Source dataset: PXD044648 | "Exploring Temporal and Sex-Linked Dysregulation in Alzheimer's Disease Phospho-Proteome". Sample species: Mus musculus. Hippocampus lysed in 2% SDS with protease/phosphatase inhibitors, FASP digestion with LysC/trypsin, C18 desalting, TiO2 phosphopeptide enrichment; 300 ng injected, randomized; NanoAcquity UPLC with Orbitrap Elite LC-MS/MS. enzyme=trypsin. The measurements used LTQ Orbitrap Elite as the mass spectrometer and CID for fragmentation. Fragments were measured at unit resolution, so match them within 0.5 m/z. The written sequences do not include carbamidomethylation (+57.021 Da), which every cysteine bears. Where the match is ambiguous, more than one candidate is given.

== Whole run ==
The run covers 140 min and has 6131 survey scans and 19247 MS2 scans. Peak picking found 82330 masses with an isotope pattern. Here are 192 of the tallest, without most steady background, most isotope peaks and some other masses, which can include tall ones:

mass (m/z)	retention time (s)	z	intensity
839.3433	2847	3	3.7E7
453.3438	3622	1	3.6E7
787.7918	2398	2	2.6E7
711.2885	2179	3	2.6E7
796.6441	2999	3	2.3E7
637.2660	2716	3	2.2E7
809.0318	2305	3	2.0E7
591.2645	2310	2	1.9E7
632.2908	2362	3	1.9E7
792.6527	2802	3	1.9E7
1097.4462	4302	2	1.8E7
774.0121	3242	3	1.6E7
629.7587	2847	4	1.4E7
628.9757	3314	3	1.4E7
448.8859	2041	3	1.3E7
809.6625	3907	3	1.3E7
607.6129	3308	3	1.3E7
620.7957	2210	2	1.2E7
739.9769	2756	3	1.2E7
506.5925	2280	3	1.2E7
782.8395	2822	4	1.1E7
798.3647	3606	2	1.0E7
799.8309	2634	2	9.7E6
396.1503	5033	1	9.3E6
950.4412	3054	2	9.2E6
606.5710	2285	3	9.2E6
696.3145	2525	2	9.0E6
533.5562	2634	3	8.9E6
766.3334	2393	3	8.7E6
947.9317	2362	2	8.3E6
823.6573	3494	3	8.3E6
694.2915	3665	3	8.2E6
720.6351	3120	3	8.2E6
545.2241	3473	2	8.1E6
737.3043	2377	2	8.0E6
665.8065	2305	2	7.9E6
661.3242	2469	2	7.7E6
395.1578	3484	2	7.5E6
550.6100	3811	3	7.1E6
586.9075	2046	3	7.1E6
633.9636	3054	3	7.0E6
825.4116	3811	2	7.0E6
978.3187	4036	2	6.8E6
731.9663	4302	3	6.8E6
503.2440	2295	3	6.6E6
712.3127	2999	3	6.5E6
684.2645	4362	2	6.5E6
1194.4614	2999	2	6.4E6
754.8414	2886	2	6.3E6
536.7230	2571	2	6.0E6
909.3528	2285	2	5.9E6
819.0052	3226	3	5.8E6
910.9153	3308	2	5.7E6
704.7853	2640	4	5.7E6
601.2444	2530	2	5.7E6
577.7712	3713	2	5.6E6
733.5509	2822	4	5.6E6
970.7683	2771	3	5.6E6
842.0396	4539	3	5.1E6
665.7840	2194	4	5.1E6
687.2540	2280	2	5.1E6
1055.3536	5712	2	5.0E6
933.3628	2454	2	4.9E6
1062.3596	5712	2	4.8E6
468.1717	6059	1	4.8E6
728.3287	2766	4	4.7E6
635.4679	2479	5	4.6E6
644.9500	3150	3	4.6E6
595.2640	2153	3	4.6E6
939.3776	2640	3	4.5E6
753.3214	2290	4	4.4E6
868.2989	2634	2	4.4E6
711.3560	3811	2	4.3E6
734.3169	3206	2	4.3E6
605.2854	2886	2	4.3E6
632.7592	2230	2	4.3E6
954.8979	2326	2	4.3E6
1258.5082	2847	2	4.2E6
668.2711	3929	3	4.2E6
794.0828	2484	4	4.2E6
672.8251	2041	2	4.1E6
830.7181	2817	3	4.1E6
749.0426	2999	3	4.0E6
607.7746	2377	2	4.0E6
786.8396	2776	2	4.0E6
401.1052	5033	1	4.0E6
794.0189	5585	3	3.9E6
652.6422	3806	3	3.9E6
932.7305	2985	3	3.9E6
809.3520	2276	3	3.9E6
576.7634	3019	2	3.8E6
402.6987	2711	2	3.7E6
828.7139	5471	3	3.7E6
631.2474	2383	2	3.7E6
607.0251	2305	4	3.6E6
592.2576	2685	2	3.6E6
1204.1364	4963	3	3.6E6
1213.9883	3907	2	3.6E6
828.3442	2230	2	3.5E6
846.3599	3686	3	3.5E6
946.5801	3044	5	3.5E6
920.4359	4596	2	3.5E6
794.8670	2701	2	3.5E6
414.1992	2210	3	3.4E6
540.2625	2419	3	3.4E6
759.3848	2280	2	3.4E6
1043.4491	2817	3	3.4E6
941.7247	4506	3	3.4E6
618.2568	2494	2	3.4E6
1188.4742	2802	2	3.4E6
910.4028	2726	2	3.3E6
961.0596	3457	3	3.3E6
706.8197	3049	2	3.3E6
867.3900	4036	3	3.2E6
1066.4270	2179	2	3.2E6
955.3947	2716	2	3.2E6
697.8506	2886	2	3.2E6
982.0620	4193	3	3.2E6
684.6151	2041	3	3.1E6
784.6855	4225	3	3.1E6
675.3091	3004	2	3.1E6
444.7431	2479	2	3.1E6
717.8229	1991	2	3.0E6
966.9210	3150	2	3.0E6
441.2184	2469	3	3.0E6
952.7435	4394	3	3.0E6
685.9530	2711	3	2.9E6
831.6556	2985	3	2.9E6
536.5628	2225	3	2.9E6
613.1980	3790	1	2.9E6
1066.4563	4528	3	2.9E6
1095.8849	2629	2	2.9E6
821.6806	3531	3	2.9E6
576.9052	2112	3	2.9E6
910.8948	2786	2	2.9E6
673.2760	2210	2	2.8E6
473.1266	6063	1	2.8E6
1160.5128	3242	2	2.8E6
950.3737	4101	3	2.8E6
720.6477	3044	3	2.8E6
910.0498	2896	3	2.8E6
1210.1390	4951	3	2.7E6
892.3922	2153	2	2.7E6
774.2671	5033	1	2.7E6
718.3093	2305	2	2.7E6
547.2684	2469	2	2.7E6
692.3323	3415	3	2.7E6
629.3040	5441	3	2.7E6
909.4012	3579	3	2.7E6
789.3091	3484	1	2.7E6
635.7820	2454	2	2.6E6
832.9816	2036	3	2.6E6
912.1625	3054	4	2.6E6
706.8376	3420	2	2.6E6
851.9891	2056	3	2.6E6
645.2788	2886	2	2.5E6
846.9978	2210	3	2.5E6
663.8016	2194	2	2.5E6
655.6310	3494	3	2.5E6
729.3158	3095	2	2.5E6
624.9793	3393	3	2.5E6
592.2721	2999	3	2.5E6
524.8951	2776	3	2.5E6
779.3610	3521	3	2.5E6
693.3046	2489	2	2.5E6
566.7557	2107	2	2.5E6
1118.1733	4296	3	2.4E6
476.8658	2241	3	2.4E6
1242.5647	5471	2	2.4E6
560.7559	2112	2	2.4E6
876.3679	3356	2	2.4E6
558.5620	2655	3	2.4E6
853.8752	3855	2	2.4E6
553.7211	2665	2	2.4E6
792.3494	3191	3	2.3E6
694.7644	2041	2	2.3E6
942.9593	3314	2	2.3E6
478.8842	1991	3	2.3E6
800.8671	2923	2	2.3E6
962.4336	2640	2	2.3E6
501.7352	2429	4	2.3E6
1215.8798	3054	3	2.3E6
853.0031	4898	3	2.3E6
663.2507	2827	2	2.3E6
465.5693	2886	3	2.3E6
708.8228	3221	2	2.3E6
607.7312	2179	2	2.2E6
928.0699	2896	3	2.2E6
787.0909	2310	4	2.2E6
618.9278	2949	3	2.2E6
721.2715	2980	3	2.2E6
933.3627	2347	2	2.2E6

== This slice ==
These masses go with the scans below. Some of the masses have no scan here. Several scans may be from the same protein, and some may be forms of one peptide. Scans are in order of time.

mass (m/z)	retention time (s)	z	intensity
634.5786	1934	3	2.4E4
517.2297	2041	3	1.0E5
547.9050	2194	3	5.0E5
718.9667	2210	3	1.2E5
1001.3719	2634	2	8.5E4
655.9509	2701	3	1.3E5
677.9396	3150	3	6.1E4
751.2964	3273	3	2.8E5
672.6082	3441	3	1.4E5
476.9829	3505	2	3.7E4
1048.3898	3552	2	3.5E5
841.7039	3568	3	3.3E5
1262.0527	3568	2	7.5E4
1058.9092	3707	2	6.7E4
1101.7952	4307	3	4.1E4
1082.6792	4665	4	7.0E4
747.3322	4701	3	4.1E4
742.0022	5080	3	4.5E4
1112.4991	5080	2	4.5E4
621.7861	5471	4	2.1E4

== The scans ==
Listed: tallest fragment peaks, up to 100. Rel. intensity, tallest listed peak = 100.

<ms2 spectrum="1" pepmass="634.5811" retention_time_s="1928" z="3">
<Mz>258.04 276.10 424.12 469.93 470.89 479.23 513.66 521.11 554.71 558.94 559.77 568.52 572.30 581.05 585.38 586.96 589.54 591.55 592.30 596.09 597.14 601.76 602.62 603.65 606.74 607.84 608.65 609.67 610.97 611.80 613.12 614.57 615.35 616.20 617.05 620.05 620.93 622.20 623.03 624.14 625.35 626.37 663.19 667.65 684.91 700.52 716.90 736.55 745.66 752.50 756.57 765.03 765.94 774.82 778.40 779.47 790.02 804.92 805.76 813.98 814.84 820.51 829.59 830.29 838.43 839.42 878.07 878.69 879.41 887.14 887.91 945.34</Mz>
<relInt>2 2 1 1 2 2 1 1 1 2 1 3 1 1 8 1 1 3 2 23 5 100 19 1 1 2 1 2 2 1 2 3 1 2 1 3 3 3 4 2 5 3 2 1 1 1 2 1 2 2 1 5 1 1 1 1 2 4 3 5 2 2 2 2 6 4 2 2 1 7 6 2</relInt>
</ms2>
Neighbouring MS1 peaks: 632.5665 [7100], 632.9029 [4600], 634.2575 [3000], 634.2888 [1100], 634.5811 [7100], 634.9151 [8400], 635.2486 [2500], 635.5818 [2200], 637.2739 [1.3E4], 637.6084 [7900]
Marked peaks: y2 276.10; b8^2 479.23; prec-H3PO4^3 601.76; b13-H3PO4^2 765.03; b13^2 813.98; y14-H3PO4^2 838.43
Best candidate: KPEDSERDS(+79.97)DEEEEK, confident
Protein: AT-rich interactive domain-containing protein 4A (Arid4a, F8VPQ2)

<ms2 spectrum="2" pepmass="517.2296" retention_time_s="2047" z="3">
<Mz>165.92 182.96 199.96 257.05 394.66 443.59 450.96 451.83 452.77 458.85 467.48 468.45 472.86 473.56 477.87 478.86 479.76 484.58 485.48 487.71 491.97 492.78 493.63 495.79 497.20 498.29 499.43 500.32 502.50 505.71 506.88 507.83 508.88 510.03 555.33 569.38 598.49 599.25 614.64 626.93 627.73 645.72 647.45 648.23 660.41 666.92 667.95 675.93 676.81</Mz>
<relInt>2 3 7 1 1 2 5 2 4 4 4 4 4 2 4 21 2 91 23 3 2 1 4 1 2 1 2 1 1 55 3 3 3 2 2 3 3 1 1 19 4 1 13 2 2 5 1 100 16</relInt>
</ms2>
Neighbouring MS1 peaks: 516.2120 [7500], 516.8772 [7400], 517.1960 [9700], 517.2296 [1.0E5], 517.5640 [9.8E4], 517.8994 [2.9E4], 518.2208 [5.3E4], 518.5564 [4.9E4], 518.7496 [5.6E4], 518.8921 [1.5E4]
Marked peaks: b2 199.96; y8-H3PO4^2 477.87; prec-H3PO4^3 484.58; y9^2 555.33; y12-H3PO4^2 626.93; y11^2 647.45; y12^2 675.93
Best candidate: AQGPSGQEAES(+79.97)PRR, fairly confident or AQGPS(+79.97)GQEAESPRR, doubtful
Same sequence; the site is what is uncertain.
Protein: Protein bassoon (Bsn, O88737)

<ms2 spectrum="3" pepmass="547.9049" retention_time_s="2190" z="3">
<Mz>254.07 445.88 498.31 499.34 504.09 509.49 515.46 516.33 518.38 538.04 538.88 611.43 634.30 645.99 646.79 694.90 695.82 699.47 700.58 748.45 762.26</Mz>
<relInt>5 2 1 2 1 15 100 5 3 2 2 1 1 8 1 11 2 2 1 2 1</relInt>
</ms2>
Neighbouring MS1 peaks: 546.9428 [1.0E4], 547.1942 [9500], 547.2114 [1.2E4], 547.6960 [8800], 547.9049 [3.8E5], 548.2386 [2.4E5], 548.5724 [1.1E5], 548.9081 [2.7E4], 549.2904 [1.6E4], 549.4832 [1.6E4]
Marked peaks: b2 254.07; b12^3 499.34; prec-H3PO4^3 515.46; y11-H3PO4^2 645.99; y11^2 694.90; b12^2 748.45; y6 762.26
Best candidate: RPS(+79.97)ESDKEEELDK, tentative or RPSES(+79.97)DKEEELDK, tentative
Same sequence; the site is what is uncertain.
Protein: A-kinase anchor protein 12 (Akap12, Q9WTQ5)

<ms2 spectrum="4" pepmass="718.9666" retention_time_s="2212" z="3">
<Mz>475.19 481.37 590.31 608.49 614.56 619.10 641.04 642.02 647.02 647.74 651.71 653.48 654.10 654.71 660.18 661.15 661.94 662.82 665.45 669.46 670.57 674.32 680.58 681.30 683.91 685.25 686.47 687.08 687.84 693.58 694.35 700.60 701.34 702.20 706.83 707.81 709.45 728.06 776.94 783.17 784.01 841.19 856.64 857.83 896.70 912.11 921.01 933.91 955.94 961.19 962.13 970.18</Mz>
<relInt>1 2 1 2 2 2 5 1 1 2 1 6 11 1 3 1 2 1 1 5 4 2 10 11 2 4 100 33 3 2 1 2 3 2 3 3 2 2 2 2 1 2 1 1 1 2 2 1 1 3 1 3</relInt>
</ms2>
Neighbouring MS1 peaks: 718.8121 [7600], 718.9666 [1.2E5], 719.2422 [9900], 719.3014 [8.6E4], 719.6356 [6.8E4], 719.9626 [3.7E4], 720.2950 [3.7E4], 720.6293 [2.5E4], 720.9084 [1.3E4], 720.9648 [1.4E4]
Marked peaks: prec-H3PO4^3 686.47; y12^2 693.58; y13-H3PO4^2 728.06; y13^2 776.94; y16-H3PO4^2 921.01; y16^2 970.18
Best candidate: SEEEQS(+79.97)SAS(+79.97)VKKDETNVK, doubtful or SEEEQSS(+79.97)AS(+79.97)VKKDETNVK, doubtful or SEEEQS(+79.97)S(+79.97)ASVKKDETNVK, doubtful or SEEEQS(+79.97)SASVKKDET(+79.97)NVK, doubtful
Same sequence; the site is what is uncertain.
Protein: Heterogeneous nuclear ribonucleoproteins C1/C2 (Hnrnpc, Q9Z204)

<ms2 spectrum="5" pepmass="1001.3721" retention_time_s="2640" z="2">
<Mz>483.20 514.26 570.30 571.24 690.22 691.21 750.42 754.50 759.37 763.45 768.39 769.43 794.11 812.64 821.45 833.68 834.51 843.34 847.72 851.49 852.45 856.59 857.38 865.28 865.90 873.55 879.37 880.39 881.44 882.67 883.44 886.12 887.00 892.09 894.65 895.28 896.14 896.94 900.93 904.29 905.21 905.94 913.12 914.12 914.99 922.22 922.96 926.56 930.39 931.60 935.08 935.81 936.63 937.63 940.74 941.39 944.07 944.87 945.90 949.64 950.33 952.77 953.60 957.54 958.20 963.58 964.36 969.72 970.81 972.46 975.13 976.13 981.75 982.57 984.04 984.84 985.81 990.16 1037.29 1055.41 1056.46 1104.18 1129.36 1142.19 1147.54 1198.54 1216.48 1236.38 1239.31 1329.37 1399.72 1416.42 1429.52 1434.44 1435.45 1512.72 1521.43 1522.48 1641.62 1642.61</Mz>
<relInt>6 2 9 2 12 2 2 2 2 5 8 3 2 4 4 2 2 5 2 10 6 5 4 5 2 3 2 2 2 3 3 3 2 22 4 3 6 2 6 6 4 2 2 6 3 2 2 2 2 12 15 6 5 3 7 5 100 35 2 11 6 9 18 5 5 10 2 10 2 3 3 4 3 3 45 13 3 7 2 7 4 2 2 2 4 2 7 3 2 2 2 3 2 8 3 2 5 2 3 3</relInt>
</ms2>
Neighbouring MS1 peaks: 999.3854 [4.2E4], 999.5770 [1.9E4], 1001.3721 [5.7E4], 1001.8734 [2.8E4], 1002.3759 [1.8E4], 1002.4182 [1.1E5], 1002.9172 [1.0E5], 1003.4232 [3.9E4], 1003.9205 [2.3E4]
Marked peaks: none
Best candidate: none found

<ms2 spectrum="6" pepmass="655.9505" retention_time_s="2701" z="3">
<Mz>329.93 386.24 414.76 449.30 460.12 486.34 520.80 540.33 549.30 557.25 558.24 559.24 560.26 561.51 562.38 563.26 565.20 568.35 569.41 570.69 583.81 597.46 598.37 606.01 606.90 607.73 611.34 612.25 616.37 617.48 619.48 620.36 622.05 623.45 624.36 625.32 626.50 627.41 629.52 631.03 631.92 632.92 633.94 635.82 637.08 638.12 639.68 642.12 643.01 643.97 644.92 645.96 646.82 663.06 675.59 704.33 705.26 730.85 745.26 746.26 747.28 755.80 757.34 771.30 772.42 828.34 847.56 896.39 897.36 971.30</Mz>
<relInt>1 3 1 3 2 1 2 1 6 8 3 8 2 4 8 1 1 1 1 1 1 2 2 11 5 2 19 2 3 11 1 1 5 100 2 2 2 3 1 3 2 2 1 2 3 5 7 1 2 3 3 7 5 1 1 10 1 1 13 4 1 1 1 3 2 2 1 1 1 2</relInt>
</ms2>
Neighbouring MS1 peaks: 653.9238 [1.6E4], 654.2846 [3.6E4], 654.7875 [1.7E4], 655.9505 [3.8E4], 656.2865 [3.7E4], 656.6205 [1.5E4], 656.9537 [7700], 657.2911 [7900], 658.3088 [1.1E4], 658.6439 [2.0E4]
Marked peaks: y9-H3PO4^2 449.30; b9-H3PO4^2 520.80; b10-H3PO4^2 549.30; y5 559.24; y5+i 560.26; y11^2 611.34; b5 616.37; prec-H3PO4^3 623.45; b12^2 704.33; b6 745.26; b6+i 746.26; y7 771.30; y7+i 772.42; b8 971.30
Best candidate: LRDACEPES(+79.97)GPDPSTVR, confident
Protein: Protein bassoon (Bsn, O88737)

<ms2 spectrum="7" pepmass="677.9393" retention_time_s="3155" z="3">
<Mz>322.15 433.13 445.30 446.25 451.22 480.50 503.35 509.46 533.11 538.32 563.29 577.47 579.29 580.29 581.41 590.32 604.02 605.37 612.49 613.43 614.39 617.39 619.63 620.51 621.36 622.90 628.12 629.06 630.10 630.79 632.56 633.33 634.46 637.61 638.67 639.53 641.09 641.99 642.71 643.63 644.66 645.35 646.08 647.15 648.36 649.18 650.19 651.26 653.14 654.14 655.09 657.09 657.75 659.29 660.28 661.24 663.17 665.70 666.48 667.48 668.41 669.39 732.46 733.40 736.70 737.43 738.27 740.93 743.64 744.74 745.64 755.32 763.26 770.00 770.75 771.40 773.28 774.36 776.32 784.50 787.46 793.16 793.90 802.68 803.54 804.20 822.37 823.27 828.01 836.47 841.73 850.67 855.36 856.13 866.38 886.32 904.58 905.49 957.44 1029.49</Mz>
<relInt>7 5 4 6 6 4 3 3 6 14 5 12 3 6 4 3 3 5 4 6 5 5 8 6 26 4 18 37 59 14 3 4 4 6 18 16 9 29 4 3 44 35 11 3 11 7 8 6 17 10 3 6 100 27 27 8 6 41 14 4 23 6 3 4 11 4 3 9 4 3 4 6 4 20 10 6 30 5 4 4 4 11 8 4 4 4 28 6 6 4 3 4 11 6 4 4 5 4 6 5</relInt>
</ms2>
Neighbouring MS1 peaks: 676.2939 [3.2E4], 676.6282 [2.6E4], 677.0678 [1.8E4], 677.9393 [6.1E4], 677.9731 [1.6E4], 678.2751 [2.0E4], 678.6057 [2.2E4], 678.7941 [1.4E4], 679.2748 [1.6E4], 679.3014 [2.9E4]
Marked peaks: y9^2 538.32; b6 563.29; y11-H2O^2 621.36; y11^2 630.10; prec-H3PO4^3 645.35; b7 660.28; b7+i 661.24; y14-H2O^2 770.00; b8 773.28; b8+i 774.36; y15^2 822.37; b10 957.44
Best candidate: M(+15.99)GPSSSPIPSPSPS(+79.97)PTDS(+79.97)K, doubtful or M(+15.99)GPSSSPIPSPSPS(+79.97)PT(+79.97)DSK, doubtful or M(+15.99)GPSSSPIPSPS(+79.97)PS(+79.97)PTDSK, doubtful or M(+15.99)GPSSSPIPS(+79.97)PS(+79.97)PSPTDSK, doubtful
Same sequence; the site is what is uncertain.
Protein: Protein kinase C gamma type (Prkcg, P63318), if the peptide is right

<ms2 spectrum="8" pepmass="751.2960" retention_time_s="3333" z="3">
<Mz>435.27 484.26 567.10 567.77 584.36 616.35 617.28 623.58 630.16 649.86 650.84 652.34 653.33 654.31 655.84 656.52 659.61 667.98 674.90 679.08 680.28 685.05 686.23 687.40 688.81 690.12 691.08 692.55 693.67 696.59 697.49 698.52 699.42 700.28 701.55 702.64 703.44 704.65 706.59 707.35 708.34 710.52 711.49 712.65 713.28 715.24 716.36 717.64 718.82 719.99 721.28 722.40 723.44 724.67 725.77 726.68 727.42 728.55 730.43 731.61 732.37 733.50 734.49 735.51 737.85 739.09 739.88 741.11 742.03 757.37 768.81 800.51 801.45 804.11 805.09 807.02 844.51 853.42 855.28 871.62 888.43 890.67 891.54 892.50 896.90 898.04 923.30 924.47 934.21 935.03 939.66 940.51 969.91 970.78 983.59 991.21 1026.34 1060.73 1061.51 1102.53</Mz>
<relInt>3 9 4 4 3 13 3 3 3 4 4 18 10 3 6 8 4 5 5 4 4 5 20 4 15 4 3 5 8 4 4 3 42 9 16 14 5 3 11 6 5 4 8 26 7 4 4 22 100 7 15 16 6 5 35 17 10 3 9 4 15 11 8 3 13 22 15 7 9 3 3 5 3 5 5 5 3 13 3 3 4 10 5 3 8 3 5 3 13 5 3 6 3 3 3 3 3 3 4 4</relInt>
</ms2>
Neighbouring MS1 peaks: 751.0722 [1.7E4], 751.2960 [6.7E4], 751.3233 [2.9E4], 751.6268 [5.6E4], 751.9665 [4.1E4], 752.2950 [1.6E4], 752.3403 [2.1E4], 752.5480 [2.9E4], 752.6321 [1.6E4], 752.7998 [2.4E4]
Marked peaks: y8^2 484.26; y10^2 or a7 616.35; y17^3 656.52; y18^3 688.81; y12-H3PO4^2 or y11^2 699.42; prec-H3PO4^3 718.82; b8 757.37; y14^2 or y7-NH3 853.42
Best candidate: MGPSSSPIPS(+79.97)PS(+79.97)PS(+79.97)PTDSKR, leaning or MGPSSS(+79.97)PIPSPS(+79.97)PS(+79.97)PTDSKR, doubtful
Same sequence; the site is what is uncertain.
Protein: Protein kinase C gamma type (Prkcg, P63318)

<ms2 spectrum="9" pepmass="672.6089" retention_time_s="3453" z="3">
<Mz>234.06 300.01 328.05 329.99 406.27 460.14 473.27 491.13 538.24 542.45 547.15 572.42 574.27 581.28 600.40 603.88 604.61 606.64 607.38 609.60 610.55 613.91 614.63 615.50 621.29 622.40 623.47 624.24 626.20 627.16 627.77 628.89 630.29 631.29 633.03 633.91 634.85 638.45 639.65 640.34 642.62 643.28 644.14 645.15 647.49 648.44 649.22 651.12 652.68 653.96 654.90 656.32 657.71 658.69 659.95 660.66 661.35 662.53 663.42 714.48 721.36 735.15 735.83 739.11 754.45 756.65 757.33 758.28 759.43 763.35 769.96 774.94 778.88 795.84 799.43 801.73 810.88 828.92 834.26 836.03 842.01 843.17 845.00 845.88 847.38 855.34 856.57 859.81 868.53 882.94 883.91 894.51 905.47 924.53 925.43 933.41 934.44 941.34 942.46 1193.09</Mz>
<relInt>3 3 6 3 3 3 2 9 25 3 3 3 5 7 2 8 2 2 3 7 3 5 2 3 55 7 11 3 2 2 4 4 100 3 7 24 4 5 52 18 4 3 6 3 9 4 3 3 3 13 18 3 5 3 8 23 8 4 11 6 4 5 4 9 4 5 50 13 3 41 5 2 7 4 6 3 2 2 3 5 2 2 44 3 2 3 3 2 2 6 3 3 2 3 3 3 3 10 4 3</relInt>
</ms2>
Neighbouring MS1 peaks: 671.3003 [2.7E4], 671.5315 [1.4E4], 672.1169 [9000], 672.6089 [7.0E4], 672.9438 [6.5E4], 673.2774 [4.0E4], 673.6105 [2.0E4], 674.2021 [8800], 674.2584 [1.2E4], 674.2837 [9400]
Marked peaks: y2 234.06; b5 460.14; y9^2 538.24; y11-H2O^2 621.29; y11^2 630.29; prec-H3PO4^3 639.65; b8 757.33; b8+i 758.28; b10 941.34; b10+i 942.46
Best candidate: MGPSSSPIPSPS(+79.97)PS(+79.97)PTDSK, tentative or MGPSSSPIPSPS(+79.97)PSPT(+79.97)DSK, doubtful or MGPSSSPIPSPS(+79.97)PSPTDS(+79.97)K, doubtful
Same sequence; the site is what is uncertain.
Protein: Protein kinase C gamma type (Prkcg, P63318)

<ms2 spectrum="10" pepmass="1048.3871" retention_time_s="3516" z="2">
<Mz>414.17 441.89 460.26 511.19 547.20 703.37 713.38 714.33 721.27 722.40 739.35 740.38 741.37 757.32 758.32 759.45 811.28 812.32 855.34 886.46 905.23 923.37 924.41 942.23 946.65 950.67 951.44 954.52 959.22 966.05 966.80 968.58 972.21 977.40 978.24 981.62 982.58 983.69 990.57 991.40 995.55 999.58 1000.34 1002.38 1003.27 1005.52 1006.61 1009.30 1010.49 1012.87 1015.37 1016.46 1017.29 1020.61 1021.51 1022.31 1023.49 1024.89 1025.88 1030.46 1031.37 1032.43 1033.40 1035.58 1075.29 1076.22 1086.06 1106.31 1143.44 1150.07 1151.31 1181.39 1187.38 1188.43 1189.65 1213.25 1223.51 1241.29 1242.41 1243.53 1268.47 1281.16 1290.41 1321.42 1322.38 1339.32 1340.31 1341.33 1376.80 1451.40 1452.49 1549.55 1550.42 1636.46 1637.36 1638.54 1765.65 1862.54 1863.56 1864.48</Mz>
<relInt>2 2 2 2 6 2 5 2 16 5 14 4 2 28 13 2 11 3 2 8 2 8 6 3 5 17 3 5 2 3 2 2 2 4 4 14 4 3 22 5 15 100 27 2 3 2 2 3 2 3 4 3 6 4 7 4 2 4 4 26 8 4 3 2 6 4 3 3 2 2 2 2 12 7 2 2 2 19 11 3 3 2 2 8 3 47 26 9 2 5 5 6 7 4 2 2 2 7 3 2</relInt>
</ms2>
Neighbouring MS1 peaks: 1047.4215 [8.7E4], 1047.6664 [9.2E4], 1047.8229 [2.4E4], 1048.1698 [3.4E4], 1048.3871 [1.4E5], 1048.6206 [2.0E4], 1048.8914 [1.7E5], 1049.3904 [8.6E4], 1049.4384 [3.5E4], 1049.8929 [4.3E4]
Marked peaks: b5 460.26; y7-H3PO4 713.38; b8-H2O 739.35; b8-H2O+i 740.38; b8 757.32; b8+i 758.32; y7 811.28; y7+i 812.32; b10-H3PO4 923.37; b10-H3PO4+i 924.41; y9-H3PO4 977.40; prec-H3PO4^2 999.58; b10-H2O 1003.27; b11-H3PO4 1020.61; b10 1021.51; b10+i 1022.31; y9 1075.29; y9+i 1076.22; b12-H3PO4 1187.38; b12-H3PO4+i 1188.43; y11-H3PO4 1241.29; y11-H2O 1321.42; y11 1339.32; y11+i 1340.31; y12 1452.49; y14 1636.46; y14+i 1637.36; b17 1862.54; b17+i 1863.56
Best candidate: MGPSSSPIPS(+79.97)PS(+79.97)PS(+79.97)PTDSK, leaning or MGPSSSPIPS(+79.97)PS(+79.97)PSPTDS(+79.97)K, doubtful or MGPSSSPIPS(+79.97)PS(+79.97)PSPT(+79.97)DSK, doubtful
Same sequence; the site is what is uncertain.
Protein: Protein kinase C gamma type (Prkcg, P63318)

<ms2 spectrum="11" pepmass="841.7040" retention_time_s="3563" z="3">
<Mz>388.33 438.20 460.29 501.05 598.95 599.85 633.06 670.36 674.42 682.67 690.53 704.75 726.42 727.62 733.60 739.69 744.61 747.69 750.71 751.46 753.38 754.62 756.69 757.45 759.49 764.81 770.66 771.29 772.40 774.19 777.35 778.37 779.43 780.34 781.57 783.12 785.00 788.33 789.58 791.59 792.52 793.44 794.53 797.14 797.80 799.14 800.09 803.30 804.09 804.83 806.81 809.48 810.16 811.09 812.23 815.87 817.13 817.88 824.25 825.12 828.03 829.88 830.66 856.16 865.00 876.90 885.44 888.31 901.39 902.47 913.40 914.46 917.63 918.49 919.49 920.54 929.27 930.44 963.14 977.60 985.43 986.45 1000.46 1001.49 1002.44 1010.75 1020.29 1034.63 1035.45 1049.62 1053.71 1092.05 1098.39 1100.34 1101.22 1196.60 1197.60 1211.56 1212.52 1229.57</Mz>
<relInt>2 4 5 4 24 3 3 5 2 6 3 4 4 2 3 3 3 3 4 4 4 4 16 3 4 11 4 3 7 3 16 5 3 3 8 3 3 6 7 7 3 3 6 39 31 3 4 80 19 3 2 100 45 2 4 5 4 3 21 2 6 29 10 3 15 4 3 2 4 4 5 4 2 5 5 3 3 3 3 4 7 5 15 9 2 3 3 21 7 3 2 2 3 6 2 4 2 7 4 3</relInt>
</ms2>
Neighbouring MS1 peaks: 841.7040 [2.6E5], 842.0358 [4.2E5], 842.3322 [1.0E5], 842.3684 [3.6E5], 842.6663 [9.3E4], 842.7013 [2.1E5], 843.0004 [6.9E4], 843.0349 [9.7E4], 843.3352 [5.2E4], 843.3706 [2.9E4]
Marked peaks: y11^2 598.95; y6 670.36; b14-H3PO4^2 756.69; b7-H2O 777.35; b14-H2O^2 797.14; prec-H3PO4^3 809.48; y15^2 865.00; y8 913.40; y8+i 914.46; y9 1000.46; y9+i 1001.49; y18^2 1034.63; y11 1196.60; b11-H3PO4 1229.57
Best candidate: EPTKPLES(+79.97)PTS(+79.97)PVSNETTSSFK, fairly confident or EPTKPLES(+79.97)PT(+79.97)SPVSNETTSSFK, doubtful
Same sequence; the site is what is uncertain.
Protein: A-kinase anchor protein 12 (Akap12, Q9WTQ5)

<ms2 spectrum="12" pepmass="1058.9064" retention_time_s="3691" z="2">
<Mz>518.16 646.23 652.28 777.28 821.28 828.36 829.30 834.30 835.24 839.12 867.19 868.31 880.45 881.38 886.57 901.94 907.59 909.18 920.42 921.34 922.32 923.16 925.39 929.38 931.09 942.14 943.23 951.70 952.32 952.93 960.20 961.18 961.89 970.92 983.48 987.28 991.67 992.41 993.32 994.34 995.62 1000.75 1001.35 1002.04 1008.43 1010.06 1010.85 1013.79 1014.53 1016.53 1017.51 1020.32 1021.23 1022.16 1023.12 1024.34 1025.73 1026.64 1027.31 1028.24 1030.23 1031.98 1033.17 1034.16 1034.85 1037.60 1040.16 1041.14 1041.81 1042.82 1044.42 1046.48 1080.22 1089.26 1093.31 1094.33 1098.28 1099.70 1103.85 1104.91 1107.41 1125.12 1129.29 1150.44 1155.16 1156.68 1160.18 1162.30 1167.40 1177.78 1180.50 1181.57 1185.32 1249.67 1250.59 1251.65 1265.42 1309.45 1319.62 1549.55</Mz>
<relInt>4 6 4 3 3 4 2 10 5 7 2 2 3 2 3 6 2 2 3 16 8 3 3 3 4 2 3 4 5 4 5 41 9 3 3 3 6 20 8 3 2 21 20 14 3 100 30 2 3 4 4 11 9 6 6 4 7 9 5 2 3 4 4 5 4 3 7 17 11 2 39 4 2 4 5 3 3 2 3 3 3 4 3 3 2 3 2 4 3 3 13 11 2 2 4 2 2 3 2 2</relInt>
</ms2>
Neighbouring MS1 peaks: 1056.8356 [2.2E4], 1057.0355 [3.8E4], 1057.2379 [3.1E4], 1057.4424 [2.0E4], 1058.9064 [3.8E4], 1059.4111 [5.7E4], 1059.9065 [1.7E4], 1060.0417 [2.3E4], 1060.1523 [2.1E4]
Marked peaks: y4 518.16; y5 646.23; y6 777.28; y7 834.30; y7+i 835.24; a8 909.18; y8 921.34; y8+i 922.32; y9 992.41; y9+i 993.32; prec-H3PO4^2 1010.06; b10-H3PO4 1027.31; b10-H3PO4+i 1028.24; b11-H3PO4 1098.28; b10-H2O 1107.41; y11 1180.50; y11+i 1181.57; b12-H3PO4 1185.32; b12-H2O 1265.42; y12 1309.45
Best candidate: SATLS(+79.97)S(+79.97)TESTASGMQDEVR, doubtful or SATLSS(+79.97)T(+79.97)ESTASGMQDEVR, doubtful or SATLS(+79.97)ST(+79.97)ESTASGMQDEVR, doubtful or S(+79.97)ATLSS(+79.97)TESTASGMQDEVR, doubtful
Same sequence; the site is what is uncertain.
Protein: A-kinase anchor protein 12 (Akap12, Q9WTQ5)

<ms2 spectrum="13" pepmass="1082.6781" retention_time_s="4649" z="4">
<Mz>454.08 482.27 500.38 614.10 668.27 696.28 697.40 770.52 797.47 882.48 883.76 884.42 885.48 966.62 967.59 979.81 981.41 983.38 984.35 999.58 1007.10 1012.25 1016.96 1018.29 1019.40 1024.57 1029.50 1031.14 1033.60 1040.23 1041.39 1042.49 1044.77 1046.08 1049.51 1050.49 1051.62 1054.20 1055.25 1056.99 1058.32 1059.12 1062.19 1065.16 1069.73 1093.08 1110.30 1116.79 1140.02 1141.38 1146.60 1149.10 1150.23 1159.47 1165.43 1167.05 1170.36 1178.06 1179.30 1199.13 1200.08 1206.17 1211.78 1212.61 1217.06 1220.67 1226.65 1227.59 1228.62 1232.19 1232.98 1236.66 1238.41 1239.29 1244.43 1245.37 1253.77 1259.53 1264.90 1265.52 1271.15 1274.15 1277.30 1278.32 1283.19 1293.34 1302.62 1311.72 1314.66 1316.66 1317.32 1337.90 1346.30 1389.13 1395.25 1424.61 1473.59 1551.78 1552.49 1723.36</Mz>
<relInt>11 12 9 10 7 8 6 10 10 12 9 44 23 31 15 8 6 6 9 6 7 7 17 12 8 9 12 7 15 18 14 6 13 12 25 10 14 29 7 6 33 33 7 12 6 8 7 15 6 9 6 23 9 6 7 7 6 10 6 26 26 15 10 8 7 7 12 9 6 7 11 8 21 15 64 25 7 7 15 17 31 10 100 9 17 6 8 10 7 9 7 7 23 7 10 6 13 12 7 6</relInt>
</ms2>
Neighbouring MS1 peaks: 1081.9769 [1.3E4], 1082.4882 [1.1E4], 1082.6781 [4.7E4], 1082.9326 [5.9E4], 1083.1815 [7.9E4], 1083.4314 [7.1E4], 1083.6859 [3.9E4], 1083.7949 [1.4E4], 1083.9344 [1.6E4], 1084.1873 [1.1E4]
Marked peaks: b5-H2O 482.27; b5 500.38; b7 668.27; y5 696.28; y14^2 770.52; y6 797.47; y16^2 882.48; y7 884.42; y7+i 885.48; y18^2 966.62; y8 983.38; b10 984.35; prec-H3PO4^4 1058.32; b22^2 1199.13; y11 1226.65; y11+i 1227.59; y34^3 or y35-H3PO4^3 1244.43; b24-H2O^2 1274.15; y35^3 1277.30; b24^2 1283.19; b25-H2O^2 1302.62; b25^2 1311.72; y36^3 1314.66; b26-H3PO4^2 1346.30; b26^2 1395.25; y13-H2O 1424.61; b29^2 1551.78
Best candidate: EADALPASTQEQDQAHGS(+79.97)SS(+79.97)PEPAGS(+79.97)PSEGEGVSTWESFK, doubtful or EADALPAS(+79.97)TQEQDQAHGSSS(+79.97)PEPAGS(+79.97)PSEGEGVSTWESFK, doubtful or EADALPASTQEQDQAHGSS(+79.97)S(+79.97)PEPAGS(+79.97)PSEGEGVSTWESFK, doubtful or EADALPAS(+79.97)TQEQDQAHGSS(+79.97)SPEPAGS(+79.97)PSEGEGVSTWESFK, doubtful
Same sequence; the site is what is uncertain.
Protein: A-kinase anchor protein 12 (Akap12, Q9WTQ5), if the peptide is right

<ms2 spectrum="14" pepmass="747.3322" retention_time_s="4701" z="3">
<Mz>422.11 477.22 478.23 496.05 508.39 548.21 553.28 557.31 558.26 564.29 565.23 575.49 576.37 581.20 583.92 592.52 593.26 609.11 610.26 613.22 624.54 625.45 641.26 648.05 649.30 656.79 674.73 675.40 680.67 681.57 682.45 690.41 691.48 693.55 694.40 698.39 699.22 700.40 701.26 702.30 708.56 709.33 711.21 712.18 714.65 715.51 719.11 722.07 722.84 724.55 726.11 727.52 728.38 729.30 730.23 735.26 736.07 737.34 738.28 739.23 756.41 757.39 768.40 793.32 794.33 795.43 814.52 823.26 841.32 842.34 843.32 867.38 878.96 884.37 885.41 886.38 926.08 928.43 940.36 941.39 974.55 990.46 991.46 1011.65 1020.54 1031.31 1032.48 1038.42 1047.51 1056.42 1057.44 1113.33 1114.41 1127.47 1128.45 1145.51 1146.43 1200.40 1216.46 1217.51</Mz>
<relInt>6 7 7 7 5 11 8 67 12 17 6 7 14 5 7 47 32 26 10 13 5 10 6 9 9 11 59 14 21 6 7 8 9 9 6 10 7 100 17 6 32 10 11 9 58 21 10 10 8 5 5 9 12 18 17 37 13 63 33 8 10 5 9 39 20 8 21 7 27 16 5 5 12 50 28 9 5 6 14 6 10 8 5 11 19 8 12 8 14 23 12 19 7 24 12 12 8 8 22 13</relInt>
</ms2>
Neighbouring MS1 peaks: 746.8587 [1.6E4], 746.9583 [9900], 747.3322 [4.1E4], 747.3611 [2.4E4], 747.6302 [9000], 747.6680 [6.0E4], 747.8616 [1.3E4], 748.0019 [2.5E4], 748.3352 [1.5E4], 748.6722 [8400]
Marked peaks: y9^2 557.31; b10^2 564.29; y10^2 592.52; b5 613.22; y11^2 656.79; y12^2 700.40; prec-H3PO4^3 714.65; b13^2 737.34; y6 768.40; y14^2 814.52; b7-H2O 823.26; b7 841.32; b7+i 842.34; y15^2 878.96; b8 928.43; y17^2 1020.54; b18-H2O^2 or b9-H2O 1038.42; b18^2 1047.51; b9 1056.42; b9+i 1057.44; y9 1113.33; y9+i 1114.41; b10 1127.47; b10+i 1128.45
Best candidate: LSPWEDLSQAPTM(+15.99)DS(+79.97)PLEK, fairly confident
Protein: Phospholipid phosphatase-related protein type 2 (Plppr2, Q8VCY8)

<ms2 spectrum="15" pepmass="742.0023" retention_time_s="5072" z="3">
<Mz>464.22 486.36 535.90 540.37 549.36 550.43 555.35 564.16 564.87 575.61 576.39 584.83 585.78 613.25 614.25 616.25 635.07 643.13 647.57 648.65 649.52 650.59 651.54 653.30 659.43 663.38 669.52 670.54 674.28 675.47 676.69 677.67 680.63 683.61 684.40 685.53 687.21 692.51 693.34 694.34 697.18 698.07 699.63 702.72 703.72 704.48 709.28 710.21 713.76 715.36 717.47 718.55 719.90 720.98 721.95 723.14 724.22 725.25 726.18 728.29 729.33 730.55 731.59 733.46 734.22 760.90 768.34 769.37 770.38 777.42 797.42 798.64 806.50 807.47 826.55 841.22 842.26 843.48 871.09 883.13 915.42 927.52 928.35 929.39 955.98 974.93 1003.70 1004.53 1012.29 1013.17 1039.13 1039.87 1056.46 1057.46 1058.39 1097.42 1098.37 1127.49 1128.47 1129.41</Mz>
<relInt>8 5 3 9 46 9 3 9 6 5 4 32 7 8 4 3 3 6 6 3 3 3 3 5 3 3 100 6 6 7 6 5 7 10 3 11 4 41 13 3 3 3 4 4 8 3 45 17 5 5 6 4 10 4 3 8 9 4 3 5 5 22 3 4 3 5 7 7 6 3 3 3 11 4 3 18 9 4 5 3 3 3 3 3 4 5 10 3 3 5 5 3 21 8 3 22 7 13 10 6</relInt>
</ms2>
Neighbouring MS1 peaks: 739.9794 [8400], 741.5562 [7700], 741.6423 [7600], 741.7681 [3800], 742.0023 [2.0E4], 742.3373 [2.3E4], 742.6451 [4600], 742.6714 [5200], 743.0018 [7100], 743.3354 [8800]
Compared with scan 14, this peptide measures about 15.99 Da lighter. Shared peaks include that scan's b5, b7, b8, b9, b10, b10^2 and y6. Moved by the same mass, divided by the ion's charge: scan 14's y9 to 1097.42, y9^2 to 549.36, y10^2 to 584.83, y12^2 to 692.51, y14^2 to 806.50.
Marked peaks: y9-H2O^2 540.37; y9^2 549.36; b10^2 564.16; y10^2 584.83; b5 613.25; b5+i 614.25; y5 653.30; y12^2 692.51; prec-H3PO4^3 709.28; b13-H2O^2 719.90; b6 728.29; y6 768.34; y14^2 806.50; b7 841.22; b7+i 842.26; b8 928.35; b9 1056.46; b9+i 1057.46; y9 1097.42; y9+i 1098.37; b10 1127.49; b10+i 1128.47
Best candidate: LSPWEDLSQAPTMDS(+79.97)PLEK, confident
Protein: Phospholipid phosphatase-related protein type 2 (Plppr2, Q8VCY8)

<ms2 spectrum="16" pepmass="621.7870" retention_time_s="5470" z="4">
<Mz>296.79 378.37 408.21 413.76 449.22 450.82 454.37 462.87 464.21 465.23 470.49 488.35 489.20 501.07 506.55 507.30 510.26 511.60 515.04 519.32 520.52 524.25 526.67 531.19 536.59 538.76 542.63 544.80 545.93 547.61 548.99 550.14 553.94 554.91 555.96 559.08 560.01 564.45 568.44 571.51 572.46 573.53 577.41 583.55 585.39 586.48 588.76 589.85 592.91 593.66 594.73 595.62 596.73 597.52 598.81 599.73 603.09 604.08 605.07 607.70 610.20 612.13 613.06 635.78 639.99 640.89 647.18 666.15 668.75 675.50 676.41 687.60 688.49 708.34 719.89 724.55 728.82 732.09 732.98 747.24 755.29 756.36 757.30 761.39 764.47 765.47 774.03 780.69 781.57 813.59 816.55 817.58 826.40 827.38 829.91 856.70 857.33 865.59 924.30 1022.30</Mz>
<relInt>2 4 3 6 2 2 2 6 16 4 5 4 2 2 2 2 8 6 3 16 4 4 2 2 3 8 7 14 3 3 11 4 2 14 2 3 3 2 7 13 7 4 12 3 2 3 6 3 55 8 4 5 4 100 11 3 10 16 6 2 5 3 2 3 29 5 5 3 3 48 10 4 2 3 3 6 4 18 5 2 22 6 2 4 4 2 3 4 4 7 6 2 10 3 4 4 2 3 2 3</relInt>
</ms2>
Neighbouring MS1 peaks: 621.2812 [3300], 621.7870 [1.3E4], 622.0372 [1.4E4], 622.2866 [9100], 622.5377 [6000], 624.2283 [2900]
Marked peaks: y4 464.21; y4+i 465.23; b9-H3PO4^2 519.32; b5-H3PO4 548.99; b5-H3PO4+i 550.14; b10-H3PO4^2 554.91; prec-H3PO4^4 597.52; b10^2 604.08; y11^2 639.99; b5 647.18; y12^2 675.50; y13^2 732.09; y6 755.29; y6+i 756.36; y7 826.40; y7+i 827.38; b8-H3PO4 924.30; b8 1022.30
Best candidate: T(+79.97)FCGTPDYIAPEIIAYQPYGK, tentative or TFCGT(+79.97)PDYIAPEIIAYQPYGK, tentative
Same sequence; the site is what is uncertain.
Protein: Protein kinase C gamma type (Prkcg, P63318) (or a close relative)

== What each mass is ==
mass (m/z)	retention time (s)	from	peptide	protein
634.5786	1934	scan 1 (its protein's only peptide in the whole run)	KPEDSERDS(+79.97)DEEEEK	Arid4a (rests on one peptide)
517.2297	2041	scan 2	AQGPSGQEAES(+79.97)PRR (site uncertain)	Bsn
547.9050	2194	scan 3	RPS(+79.97)ESDKEEELDK (site uncertain)	Akap12
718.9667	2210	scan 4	SEEEQS(+79.97)SAS(+79.97)VKKDETNVK (site uncertain)	Hnrnpc
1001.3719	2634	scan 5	unassigned	-
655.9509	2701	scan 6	LRDACEPES(+79.97)GPDPSTVR	Bsn
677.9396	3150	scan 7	M(+15.99)GPSSSPIPSPSPS(+79.97)PTDS(+79.97)K (only a guess)	Prkcg, if the peptide is right
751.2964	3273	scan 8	MGPSSSPIPS(+79.97)PS(+79.97)PS(+79.97)PTDSKR (site uncertain)	Prkcg
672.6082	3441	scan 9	MGPSSSPIPSPS(+79.97)PS(+79.97)PTDSK (site uncertain)	Prkcg
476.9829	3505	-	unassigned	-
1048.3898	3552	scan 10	MGPSSSPIPS(+79.97)PS(+79.97)PS(+79.97)PTDSK (site uncertain)	Prkcg
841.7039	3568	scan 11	EPTKPLES(+79.97)PTS(+79.97)PVSNETTSSFK (site uncertain)	Akap12
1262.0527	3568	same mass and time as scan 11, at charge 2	EPTKPLES(+79.97)PTS(+79.97)PVSNETTSSFK (site uncertain)	Akap12
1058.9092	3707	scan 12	SATLS(+79.97)S(+79.97)TESTASGMQDEVR (site uncertain)	Akap12
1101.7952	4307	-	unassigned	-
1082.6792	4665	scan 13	EADALPASTQEQDQAHGS(+79.97)SS(+79.97)PEPAGS(+79.97)PSEGEGVSTWESFK (only a guess)	Akap12, if the peptide is right
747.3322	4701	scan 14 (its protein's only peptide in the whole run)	LSPWEDLSQAPTM(+15.99)DS(+79.97)PLEK	Plppr2 (rests on one peptide)
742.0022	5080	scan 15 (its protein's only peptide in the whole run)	LSPWEDLSQAPTMDS(+79.97)PLEK	Plppr2 (rests on one peptide)
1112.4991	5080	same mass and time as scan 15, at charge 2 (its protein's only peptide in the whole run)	LSPWEDLSQAPTMDS(+79.97)PLEK	Plppr2 (rests on one peptide)
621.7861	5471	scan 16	T(+79.97)FCGTPDYIAPEIIAYQPYGK (site uncertain)	Prkcg (or a close relative)

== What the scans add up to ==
- Scans 2 and 6: 2 peptides of Protein bassoon (Bsn, O88737). These scans cover residues 111-124 and 2570-2586 of its 3942 residues.
- Scans 3, 11 and 12: 3 peptides of A-kinase anchor protein 12 (Akap12, Q9WTQ5). These scans cover residues 263-284, 611-623 and 626-644 of its 1684 residues. Scan 13 may belong here too.
- Scans 8, 9, 10 and 16: 3 peptides of Protein kinase C gamma type (Prkcg, P63318). These scans cover residues 317-336 and 514-534 of its 697 residues. 1 of the peptides could also come from a close relative. Scan 7 may belong here too.